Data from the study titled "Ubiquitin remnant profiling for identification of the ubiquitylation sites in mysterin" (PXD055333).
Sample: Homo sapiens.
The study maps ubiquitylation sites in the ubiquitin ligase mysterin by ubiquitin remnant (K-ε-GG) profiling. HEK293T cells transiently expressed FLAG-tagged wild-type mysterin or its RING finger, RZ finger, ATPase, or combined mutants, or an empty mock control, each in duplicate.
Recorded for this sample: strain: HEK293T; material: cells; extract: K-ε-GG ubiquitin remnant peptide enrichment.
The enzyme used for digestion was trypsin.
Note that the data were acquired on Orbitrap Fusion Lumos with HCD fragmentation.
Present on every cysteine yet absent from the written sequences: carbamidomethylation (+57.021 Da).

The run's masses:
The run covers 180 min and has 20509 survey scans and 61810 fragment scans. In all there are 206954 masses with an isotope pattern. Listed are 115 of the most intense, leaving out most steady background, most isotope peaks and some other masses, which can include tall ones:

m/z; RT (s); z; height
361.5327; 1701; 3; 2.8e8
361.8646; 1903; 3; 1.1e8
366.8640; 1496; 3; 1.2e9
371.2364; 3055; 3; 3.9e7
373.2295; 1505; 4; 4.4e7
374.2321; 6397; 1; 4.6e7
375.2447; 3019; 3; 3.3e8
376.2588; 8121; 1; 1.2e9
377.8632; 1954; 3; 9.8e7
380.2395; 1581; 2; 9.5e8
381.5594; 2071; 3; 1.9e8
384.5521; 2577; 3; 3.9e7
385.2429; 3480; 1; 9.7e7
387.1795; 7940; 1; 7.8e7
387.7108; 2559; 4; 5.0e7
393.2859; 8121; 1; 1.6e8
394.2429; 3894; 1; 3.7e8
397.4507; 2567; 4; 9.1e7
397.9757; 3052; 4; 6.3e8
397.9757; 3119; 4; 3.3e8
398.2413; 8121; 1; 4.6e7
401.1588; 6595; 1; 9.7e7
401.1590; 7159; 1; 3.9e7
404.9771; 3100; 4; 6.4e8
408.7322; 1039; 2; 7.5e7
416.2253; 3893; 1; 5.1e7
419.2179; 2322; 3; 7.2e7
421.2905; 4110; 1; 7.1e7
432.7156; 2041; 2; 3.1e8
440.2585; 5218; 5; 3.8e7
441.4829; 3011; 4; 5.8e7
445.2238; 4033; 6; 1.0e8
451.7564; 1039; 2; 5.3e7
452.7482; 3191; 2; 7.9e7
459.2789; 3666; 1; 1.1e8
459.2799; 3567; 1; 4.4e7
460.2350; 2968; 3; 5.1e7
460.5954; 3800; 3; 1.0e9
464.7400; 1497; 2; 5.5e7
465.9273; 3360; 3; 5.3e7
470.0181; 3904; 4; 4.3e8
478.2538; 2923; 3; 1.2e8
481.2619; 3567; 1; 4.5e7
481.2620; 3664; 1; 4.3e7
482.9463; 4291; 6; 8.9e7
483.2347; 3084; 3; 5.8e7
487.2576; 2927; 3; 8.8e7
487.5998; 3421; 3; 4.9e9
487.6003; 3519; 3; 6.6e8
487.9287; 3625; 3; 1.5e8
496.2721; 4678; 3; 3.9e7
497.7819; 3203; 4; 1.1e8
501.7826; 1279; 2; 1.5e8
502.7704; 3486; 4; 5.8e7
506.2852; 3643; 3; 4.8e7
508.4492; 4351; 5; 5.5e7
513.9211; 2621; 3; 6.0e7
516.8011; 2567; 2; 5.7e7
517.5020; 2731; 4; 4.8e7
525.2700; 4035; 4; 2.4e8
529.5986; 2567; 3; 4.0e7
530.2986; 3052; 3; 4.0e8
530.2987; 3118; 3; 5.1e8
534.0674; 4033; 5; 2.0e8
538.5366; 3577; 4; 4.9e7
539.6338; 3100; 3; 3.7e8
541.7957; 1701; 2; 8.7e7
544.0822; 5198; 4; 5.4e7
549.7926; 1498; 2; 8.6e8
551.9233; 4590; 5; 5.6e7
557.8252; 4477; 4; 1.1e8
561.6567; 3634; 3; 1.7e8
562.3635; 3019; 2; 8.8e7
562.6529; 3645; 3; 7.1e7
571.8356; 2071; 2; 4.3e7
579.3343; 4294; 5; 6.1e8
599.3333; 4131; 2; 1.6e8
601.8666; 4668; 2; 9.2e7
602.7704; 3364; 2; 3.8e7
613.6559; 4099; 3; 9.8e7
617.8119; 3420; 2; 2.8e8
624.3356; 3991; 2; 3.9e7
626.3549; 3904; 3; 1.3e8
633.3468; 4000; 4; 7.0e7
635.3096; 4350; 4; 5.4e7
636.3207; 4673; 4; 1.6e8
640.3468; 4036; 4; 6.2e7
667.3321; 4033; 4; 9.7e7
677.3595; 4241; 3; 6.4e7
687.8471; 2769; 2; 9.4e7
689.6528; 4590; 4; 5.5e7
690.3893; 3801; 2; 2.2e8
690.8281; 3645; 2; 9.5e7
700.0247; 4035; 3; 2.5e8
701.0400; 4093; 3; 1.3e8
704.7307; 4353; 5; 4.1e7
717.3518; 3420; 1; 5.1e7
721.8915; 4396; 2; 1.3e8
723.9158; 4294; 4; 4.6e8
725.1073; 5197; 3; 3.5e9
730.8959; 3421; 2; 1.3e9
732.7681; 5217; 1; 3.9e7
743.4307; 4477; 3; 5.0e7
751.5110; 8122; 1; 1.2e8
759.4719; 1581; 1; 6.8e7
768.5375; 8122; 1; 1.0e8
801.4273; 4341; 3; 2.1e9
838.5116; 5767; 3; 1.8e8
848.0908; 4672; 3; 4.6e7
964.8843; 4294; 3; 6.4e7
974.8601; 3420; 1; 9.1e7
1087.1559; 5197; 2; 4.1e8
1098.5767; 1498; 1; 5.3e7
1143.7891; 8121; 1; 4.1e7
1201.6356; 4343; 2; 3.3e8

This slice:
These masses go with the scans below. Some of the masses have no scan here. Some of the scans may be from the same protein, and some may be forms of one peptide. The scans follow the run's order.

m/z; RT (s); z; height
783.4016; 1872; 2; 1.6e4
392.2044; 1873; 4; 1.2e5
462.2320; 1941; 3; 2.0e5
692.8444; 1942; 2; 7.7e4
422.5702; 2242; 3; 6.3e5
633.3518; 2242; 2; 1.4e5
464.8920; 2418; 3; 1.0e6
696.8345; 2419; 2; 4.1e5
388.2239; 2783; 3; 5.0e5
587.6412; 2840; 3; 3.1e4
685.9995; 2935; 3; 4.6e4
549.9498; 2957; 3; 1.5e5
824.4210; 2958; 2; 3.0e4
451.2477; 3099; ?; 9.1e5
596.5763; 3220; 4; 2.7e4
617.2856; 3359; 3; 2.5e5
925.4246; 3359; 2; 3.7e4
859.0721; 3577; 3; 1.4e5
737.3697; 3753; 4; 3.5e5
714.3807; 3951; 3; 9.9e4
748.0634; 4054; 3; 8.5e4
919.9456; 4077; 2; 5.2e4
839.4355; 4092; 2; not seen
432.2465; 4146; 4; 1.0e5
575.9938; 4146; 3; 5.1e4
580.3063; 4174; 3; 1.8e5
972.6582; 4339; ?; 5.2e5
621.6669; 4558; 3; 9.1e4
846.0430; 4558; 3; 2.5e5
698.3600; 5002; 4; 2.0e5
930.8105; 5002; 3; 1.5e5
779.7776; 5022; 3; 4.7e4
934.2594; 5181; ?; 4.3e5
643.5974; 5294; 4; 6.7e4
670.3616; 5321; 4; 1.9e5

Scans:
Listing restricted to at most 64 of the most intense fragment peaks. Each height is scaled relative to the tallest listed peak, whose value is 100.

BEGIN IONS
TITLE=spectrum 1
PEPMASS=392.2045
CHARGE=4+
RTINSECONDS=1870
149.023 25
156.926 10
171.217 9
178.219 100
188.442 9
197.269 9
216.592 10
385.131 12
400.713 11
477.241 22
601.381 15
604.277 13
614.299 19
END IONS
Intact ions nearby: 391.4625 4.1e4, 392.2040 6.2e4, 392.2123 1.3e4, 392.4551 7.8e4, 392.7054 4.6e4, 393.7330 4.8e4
Plausible peptides:
1. CSHLLVK[GG]HSQSR (very likely, 90%)
Protein: Peptidyl-prolyl cis-trans isomerase NIMA-interacting 1 (PIN1, Q13526)
Explained peaks:
385.131: b3
477.241: y4
614.299: y5

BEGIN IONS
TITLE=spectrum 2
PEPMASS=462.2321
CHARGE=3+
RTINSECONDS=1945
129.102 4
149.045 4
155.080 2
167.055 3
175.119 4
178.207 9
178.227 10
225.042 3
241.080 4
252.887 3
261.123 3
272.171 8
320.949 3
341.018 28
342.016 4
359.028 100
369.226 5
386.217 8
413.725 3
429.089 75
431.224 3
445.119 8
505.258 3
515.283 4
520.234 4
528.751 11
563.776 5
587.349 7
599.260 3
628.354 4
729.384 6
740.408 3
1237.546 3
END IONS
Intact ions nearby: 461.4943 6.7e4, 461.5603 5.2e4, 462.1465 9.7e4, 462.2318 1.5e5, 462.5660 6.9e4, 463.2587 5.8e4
Plausible peptides:
1. LQEEEQK[GG]NPR (very likely, 90%)
Protein: Vang-like protein 2 (VANGL2, Q9ULK5)
Explained peaks:
175.119: y1
272.171: y2
386.217: y3
628.354: y4

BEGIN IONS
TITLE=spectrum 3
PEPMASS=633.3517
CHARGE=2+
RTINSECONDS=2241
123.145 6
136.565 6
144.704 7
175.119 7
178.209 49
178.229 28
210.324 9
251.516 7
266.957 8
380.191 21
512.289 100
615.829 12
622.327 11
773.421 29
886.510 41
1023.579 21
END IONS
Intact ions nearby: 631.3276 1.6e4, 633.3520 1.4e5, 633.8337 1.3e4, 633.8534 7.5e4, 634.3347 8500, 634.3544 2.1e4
Plausible peptides:
1. LEHLEK[GG]QVR (near certain, 99%)
Protein: BRI3-binding protein (BRI3BP, Q8WY22)
Explained peaks:
175.119: y1
380.191: b3
512.289: y7 2+
622.327: b5
773.421: y5
886.510: y6
1023.579: y7

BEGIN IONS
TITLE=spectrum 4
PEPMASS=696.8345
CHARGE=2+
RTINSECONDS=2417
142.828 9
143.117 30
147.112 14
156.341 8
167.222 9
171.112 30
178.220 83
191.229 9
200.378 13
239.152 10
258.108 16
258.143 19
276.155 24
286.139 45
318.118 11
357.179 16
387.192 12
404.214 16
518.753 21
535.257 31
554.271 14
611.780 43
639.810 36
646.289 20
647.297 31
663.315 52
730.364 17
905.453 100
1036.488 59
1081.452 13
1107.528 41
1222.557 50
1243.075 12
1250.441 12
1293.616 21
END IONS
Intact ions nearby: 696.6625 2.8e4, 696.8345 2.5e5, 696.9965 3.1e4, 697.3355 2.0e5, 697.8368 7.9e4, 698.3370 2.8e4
Plausible peptides:
1. VADAMK[GG]QMQEK (near certain, 99%)
Protein: Synaptic vesicle membrane protein VAT-1 homolog (VAT1, Q99536)
Explained peaks:
143.117: a2
147.112: y1
171.112: b2
258.108: internal QE
258.143: a3
276.155: y2
286.139: b3
357.179: b4
387.192: y3-NH3
404.214: y3
518.753: y7 2+
535.257: y4
554.271: y8 2+
611.780: y9 2+
646.289: y5-NH3
647.297: y10 2+
663.315: y5
730.364: b6
905.453: y6
1036.488: y7
1107.528: y8
1222.557: y9
1293.616: y10

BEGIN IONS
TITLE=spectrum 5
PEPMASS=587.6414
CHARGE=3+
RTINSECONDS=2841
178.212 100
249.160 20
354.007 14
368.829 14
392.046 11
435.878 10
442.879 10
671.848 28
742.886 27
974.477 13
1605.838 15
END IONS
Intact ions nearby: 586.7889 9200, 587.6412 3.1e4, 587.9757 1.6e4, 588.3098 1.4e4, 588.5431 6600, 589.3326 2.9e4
Plausible peptides:
1. YLAAGPTIQYHK[GG]ER (toss-up, 60%)
Protein: Vang-like protein 2 (VANGL2, Q9ULK5), if the peptide is right
Explained peaks:
249.160: a2
671.848: y10 2+
742.886: y12 2+
974.477: y6

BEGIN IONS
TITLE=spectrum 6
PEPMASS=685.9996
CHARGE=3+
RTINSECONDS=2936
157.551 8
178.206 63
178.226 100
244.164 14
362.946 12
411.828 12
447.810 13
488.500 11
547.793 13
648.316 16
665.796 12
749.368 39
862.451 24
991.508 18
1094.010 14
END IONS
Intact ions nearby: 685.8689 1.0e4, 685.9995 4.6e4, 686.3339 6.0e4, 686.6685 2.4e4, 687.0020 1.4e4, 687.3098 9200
Plausible peptides:
1. NK[GG]GVYSSTNELTTDSTPK (very likely, 90%)
Protein: NEDD4-binding protein 1 (N4BP1, O75113)
Explained peaks:
244.164: y2
648.316: y6
749.368: y7
862.451: y8
991.508: y9

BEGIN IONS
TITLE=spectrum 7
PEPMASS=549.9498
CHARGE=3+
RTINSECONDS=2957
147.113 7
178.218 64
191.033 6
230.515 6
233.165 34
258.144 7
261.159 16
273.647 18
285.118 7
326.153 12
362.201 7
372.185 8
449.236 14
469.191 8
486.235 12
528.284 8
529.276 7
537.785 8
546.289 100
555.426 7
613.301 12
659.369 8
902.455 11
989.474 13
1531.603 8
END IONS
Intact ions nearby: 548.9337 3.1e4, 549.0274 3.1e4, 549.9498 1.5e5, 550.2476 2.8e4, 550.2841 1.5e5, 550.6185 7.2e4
Plausible peptides:
1. LFENK[GG]ENLPSSQK (near certain, 99%)
Protein: NEDD4-binding protein 1 (N4BP1, O75113)
Explained peaks:
147.113: y1
233.165: a2
258.144: y2-NH3
261.159: b2
273.647: y5 2+
362.201: y3
372.185: b3-H2O
449.236: y4
486.235: b4-H2O
528.284: y5-H2O
546.289: y5
659.369: y6
902.455: y8
989.474: b7

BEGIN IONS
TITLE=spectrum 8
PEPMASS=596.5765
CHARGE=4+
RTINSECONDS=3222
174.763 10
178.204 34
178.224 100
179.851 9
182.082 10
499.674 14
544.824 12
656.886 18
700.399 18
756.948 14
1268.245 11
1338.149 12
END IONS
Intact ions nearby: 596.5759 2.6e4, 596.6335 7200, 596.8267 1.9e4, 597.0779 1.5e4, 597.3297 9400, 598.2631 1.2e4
Plausible peptides:
1. GTDTQTPAVLSPSK[GG]TQATLKPK (long shot, 25%)
2. GTDTQTPAVLSPSKTQATLK[GG]PK (long shot, 25%)
3. GTDTQTPAVLSPSKTQATLKPK[GG] (long shot, 10%)
Protein: 28S rRNA (cytosine(4447)-C(5))-methyltransferase (NOP2, P46087), if the peptide is right
Explained peaks under the best match:
656.886: y11 2+
700.399: y12 2+
756.948: y13 2+

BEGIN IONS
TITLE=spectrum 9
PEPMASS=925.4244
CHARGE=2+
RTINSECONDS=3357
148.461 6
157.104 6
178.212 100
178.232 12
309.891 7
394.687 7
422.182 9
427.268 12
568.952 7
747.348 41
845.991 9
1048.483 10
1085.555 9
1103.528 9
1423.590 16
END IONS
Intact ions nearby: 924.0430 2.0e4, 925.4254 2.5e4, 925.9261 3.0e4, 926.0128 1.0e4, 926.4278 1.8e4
Plausible peptides:
1. IAK[GG]DMEDSVPLDCSR (very likely, 90%)
Protein: Vang-like protein 2 (VANGL2, Q9ULK5)
Explained peaks:
422.182: y3
427.268: b3
747.348: y6
1048.483: y9
1423.590: y12

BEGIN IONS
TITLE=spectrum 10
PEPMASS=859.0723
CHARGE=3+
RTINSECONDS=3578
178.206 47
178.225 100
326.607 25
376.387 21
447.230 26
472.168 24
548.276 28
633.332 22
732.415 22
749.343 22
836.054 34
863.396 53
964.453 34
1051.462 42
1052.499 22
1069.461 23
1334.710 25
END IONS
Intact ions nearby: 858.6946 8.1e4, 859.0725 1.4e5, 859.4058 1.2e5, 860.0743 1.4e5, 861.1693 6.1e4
Plausible peptides:
1. VSGFK[GG]VYSLGEENSTNNSTGQSR (very likely, 90%)
Protein: Vang-like protein 2 (VANGL2, Q9ULK5)
Explained peaks:
447.230: y4
548.276: y5
633.332: b5
732.415: b6
749.343: y7
863.396: y8
964.453: y9
1051.462: y10

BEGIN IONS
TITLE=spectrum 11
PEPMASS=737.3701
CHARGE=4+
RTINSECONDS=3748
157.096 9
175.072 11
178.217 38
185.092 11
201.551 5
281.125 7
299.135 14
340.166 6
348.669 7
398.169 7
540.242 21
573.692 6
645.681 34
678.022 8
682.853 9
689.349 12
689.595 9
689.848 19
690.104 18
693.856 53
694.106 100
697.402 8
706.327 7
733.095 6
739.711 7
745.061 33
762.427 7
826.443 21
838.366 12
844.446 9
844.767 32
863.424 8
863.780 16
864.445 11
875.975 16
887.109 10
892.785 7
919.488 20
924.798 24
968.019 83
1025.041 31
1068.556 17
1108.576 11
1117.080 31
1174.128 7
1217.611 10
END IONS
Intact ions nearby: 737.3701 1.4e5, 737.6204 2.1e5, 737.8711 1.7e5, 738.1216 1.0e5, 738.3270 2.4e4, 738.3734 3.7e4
Plausible peptides:
1. SSPSGPSNPSNPSVEEK[GG]LEHLEKQVR (likely, 70%)
2. SSPSGPSNPSNPSVEEKLEHLEK[GG]QVR (long shot, 25%)
Protein: BRI3-binding protein (BRI3BP, Q8WY22)
Explained peaks under the best match:
157.096: internal SP-CO
175.072: b2
185.092: internal SP
281.125: internal PSN-H2O
299.135: internal PSN
398.169: b5-H2O
540.242: internal PSGPSN
645.681: y15 3+
693.856: y24 4+
694.106: y24 4+ iso1
697.402: y10 2+
745.061: y18 3+
826.443: y12 2+
844.446: y21 3+
863.424: y22 3+
875.975: y13 2+
919.488: y14 2+
924.798: b25 3+
968.019: y15 2+
1025.041: y16 2+
1068.556: y17 2+
1108.576: y18-NH3 2+
1117.080: y18 2+
1217.611: y20 2+

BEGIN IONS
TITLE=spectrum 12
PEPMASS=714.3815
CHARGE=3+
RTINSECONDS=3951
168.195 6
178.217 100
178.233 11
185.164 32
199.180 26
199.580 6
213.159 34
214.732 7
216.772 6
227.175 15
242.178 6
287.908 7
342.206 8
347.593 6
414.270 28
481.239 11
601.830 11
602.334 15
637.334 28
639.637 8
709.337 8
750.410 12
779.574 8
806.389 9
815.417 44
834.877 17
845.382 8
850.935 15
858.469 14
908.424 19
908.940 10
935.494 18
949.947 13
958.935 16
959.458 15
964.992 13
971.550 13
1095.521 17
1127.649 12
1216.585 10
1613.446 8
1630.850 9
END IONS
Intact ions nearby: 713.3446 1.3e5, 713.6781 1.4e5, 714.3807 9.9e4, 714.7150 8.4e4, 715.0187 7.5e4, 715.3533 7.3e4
Plausible peptides:
1. VLLDAPCSGTGVISK[GG]DPAVK (likely, 80%)
2. VLLDAPCSGTGVISKDPAVK[GG] (long shot, 10%)
Protein: 28S rRNA (cytosine(4447)-C(5))-methyltransferase (NOP2, P46087)
Explained peaks under the best match:
185.164: a2
213.159: b2
414.270: y4
815.417: y15 2+
850.935: y16 2+
858.469: y7
964.992: y18 2+
971.550: y8
1127.649: y10

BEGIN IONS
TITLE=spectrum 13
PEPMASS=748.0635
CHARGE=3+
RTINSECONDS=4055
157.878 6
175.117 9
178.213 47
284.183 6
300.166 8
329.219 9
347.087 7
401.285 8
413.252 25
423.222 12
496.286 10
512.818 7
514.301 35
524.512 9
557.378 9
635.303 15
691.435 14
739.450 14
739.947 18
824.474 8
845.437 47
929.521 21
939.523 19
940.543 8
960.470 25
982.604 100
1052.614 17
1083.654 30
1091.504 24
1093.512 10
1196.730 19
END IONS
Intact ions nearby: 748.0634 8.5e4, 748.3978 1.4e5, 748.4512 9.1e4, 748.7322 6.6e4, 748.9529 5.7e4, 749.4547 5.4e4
Plausible peptides:
1. KISPK[GG]GVDIVMDPLGGSDTAK (likely, 75%)
2. K[GG]ISPKGVDIVMDPLGGSDTAK (long shot, 15%)
Protein: Synaptic vesicle membrane protein VAT-1 homolog (VAT1, Q99536)
Explained peaks under the best match:
329.219: b3
423.222: y9 2+
496.286: internal PK[GG]GV
635.303: y7
845.437: y9
939.523: b8
960.470: y10
1052.614: b9
1091.504: y11

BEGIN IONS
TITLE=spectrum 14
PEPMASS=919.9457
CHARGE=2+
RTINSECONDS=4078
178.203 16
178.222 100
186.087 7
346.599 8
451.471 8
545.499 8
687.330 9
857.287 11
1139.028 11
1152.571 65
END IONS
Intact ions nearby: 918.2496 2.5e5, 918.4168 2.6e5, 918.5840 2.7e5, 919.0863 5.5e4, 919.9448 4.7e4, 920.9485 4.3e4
Plausible peptides:
1. GQMQK[GG]PFEDASFALR (toss-up, 60%)
Protein: Peptidyl-prolyl cis-trans isomerase NIMA-interacting 1 (PIN1, Q13526), if the peptide is right
Explained peaks:
186.087: b2
687.330: b5
1152.571: y10

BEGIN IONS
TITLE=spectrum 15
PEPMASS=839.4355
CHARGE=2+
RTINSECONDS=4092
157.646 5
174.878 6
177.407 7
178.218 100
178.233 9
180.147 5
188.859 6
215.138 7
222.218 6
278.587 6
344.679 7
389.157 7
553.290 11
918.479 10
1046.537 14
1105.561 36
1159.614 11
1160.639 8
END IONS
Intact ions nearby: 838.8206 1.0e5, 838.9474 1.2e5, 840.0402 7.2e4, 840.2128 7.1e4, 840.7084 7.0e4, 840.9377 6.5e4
Plausible peptides:
1. LEEFLQK[GG]EVCLR (very likely, 90%)
Protein: NEDD4-binding protein 1 (N4BP1, O75113)
Explained peaks:
215.138: a2
918.479: y6
1046.537: y7
1159.614: y8

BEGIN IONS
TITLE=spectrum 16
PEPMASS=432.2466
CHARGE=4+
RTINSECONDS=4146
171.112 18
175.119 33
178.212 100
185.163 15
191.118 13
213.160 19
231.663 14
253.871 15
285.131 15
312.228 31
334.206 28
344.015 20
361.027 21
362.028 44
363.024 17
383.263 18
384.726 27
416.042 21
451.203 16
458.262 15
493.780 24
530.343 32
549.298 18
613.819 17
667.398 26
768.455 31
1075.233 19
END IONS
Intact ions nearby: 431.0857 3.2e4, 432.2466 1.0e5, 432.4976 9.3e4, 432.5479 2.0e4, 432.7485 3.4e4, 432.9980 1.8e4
Plausible peptides:
1. LVVAVEEAFTHIK[GG]R (near certain, 99%)
Protein: Vang-like protein 2 (VANGL2, Q9ULK5)
Explained peaks:
171.112: internal VA
175.119: y1
185.163: a2
213.160: b2
312.228: b3
334.206: y4 2+
383.263: b4
384.726: y5 2+
458.262: y6 2+
493.780: y7 2+
530.343: y3
549.298: y8-H2O 2+
613.819: y9-H2O 2+
667.398: y4
768.455: y5

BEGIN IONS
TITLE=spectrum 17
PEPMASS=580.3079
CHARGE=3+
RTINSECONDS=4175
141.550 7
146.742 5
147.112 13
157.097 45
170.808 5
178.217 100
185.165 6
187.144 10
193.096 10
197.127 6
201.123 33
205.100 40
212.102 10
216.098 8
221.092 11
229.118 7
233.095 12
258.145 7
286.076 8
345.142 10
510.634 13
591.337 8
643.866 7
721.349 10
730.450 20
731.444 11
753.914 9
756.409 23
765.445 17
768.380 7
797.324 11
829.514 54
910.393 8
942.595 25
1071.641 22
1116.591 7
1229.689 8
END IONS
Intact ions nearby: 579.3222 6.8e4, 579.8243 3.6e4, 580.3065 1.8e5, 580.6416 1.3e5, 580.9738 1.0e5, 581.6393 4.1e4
Plausible peptides:
1. TMGYSQEIVEK[GG]VIK (near certain, 98%)
Protein: NEDD4-binding protein 1 (N4BP1, O75113)
Explained peaks:
147.112: y1
205.100: a2
233.095: b2
345.142: internal SQE
591.337: y9-H2O 2+
643.866: y10 2+
730.450: y5
753.914: y12 2+
797.324: b7
829.514: y6
910.393: b8
942.595: y7
1071.641: y8

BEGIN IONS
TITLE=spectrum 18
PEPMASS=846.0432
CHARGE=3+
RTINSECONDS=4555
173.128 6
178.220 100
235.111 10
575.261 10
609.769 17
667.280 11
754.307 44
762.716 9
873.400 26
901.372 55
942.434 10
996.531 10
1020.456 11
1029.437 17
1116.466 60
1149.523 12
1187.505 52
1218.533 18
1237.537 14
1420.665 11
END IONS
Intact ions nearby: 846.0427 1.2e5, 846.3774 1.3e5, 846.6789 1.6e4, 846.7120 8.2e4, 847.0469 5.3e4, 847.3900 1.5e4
Plausible peptides:
1. IK[GG]SGEEDFESLASQFSDCSSAK (very likely, 90%)
Protein: Peptidyl-prolyl cis-trans isomerase NIMA-interacting 1 (PIN1, Q13526)
Explained peaks:
235.111: internal FS
575.261: b9 2+
609.769: b10-H2O 2+
667.280: y6
754.307: y7
873.400: b7
901.372: y8
1029.437: y9
1116.466: y10
1149.523: b9
1187.505: y11
1218.533: b10-H2O
1420.665: b12

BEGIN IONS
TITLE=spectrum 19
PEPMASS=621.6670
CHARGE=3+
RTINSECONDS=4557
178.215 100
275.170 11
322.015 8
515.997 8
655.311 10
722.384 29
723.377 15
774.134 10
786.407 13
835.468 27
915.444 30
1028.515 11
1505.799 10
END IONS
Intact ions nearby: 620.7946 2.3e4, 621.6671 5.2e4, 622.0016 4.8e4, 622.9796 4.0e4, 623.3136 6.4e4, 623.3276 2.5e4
Plausible peptides:
1. TK[GG]EEALELINGYIQK (very likely, 90%)
Protein: Peptidyl-prolyl cis-trans isomerase NIMA-interacting 1 (PIN1, Q13526)
Explained peaks:
275.170: y2
655.311: b5-H2O
722.384: y6
786.407: b6
835.468: y7
915.444: b7
1028.515: b8

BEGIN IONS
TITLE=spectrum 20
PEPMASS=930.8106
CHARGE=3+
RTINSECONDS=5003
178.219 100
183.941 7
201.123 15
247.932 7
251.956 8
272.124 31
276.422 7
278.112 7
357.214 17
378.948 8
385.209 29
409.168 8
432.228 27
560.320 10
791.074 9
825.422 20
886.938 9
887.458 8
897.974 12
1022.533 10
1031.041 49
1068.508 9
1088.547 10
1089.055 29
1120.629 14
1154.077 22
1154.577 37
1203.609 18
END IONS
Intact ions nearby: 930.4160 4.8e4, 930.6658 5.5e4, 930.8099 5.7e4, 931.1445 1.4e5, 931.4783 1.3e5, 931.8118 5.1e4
Plausible peptides:
1. GVDIVMDPLGGSDTAK[GG]GYNLLKPMGK (very likely, 90%)
Protein: Synaptic vesicle membrane protein VAT-1 homolog (VAT1, Q99536)
Explained peaks:
272.124: b3
278.112: internal YN
357.214: a4
385.209: b4
432.228: y4
560.320: y5
825.422: y14 2+
1022.533: y19-NH3 2+
1031.041: y19 2+
1088.547: y20 2+
1120.629: y10
1154.077: y21 2+
1154.577: y21 2+ iso1
1203.609: y22 2+

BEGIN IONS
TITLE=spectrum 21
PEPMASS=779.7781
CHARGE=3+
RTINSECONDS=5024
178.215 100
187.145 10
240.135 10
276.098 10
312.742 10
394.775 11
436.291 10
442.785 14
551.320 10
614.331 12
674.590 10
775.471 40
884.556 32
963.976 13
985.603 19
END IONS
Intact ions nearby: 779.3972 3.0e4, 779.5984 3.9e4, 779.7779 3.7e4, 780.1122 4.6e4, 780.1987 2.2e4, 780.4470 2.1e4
Plausible peptides:
1. SSPAAFINPPIGTVTPALK[GG]LTK (toss-up, 45%)
2. SSPAAFINPPIGTVTPALKLTK[GG] (long shot, 15%)
Protein: Polymerase delta-interacting protein 3 (POLDIP3, Q9BY77), if the peptide is right
Explained peaks under the best match:
240.135: internal PAA
442.785: y7 2+
614.331: internal PAAFIN
775.471: y14 2+
884.556: y7
985.603: y8

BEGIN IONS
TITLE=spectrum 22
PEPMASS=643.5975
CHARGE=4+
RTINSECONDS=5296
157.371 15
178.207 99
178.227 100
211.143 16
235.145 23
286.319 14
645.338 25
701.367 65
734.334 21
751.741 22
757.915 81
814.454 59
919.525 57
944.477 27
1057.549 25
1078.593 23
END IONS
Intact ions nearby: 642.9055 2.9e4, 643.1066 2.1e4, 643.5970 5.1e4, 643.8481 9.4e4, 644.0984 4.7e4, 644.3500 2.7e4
Plausible peptides:
1. VYGPSTEPLLLLEEIEKENK[GG]R (long shot, 35%)
2. VYGPSTEPLLLLEEIEK[GG]ENKR (long shot, 25%)
Protein: NEDD4-binding protein 1 (N4BP1, O75113), if the peptide is right
Explained peaks under the best match:
211.143: internal PL
235.145: a2
701.367: y10 2+
734.334: b7
757.915: y11 2+
814.454: y12 2+
919.525: y14 2+
944.477: b9
1057.549: b10

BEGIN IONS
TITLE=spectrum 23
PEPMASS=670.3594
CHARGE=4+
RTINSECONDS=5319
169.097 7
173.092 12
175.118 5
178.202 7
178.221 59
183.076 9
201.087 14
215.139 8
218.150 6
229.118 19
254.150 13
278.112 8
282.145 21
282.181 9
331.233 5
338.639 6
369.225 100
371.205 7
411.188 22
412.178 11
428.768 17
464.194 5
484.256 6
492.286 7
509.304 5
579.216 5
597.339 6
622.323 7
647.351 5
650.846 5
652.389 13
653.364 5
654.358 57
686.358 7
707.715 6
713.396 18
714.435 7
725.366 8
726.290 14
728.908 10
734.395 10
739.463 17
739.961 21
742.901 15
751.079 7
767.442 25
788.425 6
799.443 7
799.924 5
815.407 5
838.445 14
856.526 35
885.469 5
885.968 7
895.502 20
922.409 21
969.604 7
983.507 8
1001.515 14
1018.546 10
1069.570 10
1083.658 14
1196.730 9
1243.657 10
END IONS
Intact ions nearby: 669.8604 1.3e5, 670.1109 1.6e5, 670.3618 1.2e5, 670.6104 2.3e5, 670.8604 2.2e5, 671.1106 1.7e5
Plausible peptides:
1. YYHDFPVYNPALLNLPK[GG]SVLAK selected as M+2 (likely, 75%)
2. YYHDFPVYN[Deamidated]PALLNLPK[GG]SVLAK selected as M+1 (long shot, 20%)
Protein: Vang-like protein 2 (VANGL2, Q9ULK5)
Explained peaks under the best match:
218.150: y2
282.181: internal PAL
331.233: y3
412.178: b6 2+
428.768: y7 2+
464.194: b3
579.216: b4
726.290: b5
739.463: y13 2+
739.961: y13 2+ iso1
838.445: y21 3+
856.526: y7
922.409: b7
969.604: y8
1083.658: y9
1196.730: y10

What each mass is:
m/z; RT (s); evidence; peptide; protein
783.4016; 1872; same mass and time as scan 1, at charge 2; CSHLLVK[GG]HSQSR; PIN1
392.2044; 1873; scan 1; CSHLLVK[GG]HSQSR; PIN1
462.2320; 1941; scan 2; LQEEEQK[GG]NPR; VANGL2
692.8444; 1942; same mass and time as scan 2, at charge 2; LQEEEQK[GG]NPR; VANGL2
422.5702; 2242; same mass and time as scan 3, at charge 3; LEHLEK[GG]QVR; BRI3BP
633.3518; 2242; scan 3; LEHLEK[GG]QVR; BRI3BP
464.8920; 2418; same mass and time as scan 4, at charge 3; VADAMK[GG]QMQEK; VAT1
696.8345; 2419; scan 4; VADAMK[GG]QMQEK; VAT1
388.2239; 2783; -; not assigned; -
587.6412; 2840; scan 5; YLAAGPTIQYHK[GG]ER (uncertain); VANGL2, if the peptide is right
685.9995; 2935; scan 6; NK[GG]GVYSSTNELTTDSTPK; N4BP1
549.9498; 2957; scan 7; LFENK[GG]ENLPSSQK; N4BP1
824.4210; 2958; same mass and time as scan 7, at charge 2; LFENK[GG]ENLPSSQK; N4BP1
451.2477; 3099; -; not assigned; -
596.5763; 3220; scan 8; GTDTQTPAVLSPSK[GG]TQATLKPK (only a guess); NOP2, if the peptide is right
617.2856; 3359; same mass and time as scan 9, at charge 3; IAK[GG]DMEDSVPLDCSR; VANGL2
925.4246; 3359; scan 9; IAK[GG]DMEDSVPLDCSR; VANGL2
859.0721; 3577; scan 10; VSGFK[GG]VYSLGEENSTNNSTGQSR; VANGL2
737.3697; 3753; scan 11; SSPSGPSNPSNPSVEEK[GG]LEHLEKQVR (site uncertain); BRI3BP
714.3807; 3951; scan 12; VLLDAPCSGTGVISK[GG]DPAVK (site uncertain); NOP2
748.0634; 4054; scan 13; KISPK[GG]GVDIVMDPLGGSDTAK (site uncertain); VAT1
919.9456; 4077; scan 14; GQMQK[GG]PFEDASFALR (uncertain); PIN1, if the peptide is right
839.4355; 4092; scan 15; LEEFLQK[GG]EVCLR; N4BP1
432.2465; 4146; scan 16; LVVAVEEAFTHIK[GG]R; VANGL2
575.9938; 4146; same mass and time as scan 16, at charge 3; LVVAVEEAFTHIK[GG]R; VANGL2
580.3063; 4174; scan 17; TMGYSQEIVEK[GG]VIK; N4BP1
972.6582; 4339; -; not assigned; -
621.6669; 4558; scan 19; TK[GG]EEALELINGYIQK; PIN1
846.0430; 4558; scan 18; IK[GG]SGEEDFESLASQFSDCSSAK; PIN1
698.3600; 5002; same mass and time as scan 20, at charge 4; GVDIVMDPLGGSDTAK[GG]GYNLLKPMGK; VAT1
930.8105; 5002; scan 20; GVDIVMDPLGGSDTAK[GG]GYNLLKPMGK; VAT1
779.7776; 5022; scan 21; SSPAAFINPPIGTVTPALK[GG]LTK (only a guess); POLDIP3, if the peptide is right
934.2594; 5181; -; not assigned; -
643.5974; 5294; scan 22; VYGPSTEPLLLLEEIEKENK[GG]R (only a guess); N4BP1, if the peptide is right
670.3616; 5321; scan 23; YYHDFPVYNPALLNLPK[GG]SVLAK selected as M+2 (uncertain); VANGL2

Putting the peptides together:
- Scans 1, 18 and 19: 3 peptides of Peptidyl-prolyl cis-trans isomerase NIMA-interacting 1 (PIN1, Q13526). These scans cover residues 57-68 and 81-117 of its 163 residues. Scan 14 may belong here too.
- Scans 2, 9, 10, 16 and 23: 5 peptides of Vang-like protein 2 (VANGL2, Q9ULK5). These scans cover residues 91-105, 279-300, 302-324 and 359-382 of its 521 residues. Scan 5 may belong here too.
- Scans 3 and 11: 2 peptides of BRI3-binding protein (BRI3BP, Q8WY22). These scans cover residues 207-232 of its 251 residues.
- Scans 4, 13 and 20: 3 peptides of Synaptic vesicle membrane protein VAT-1 homolog (VAT1, Q99536). These scans cover residues 251-281 and 367-377 of its 393 residues.
- Scans 6, 7, 15 and 17: 4 peptides of NEDD4-binding protein 1 (N4BP1, O75113). These scans cover residues 140-152, 356-369, 411-428 and 767-778 of its 896 residues. Scan 22 may belong here too.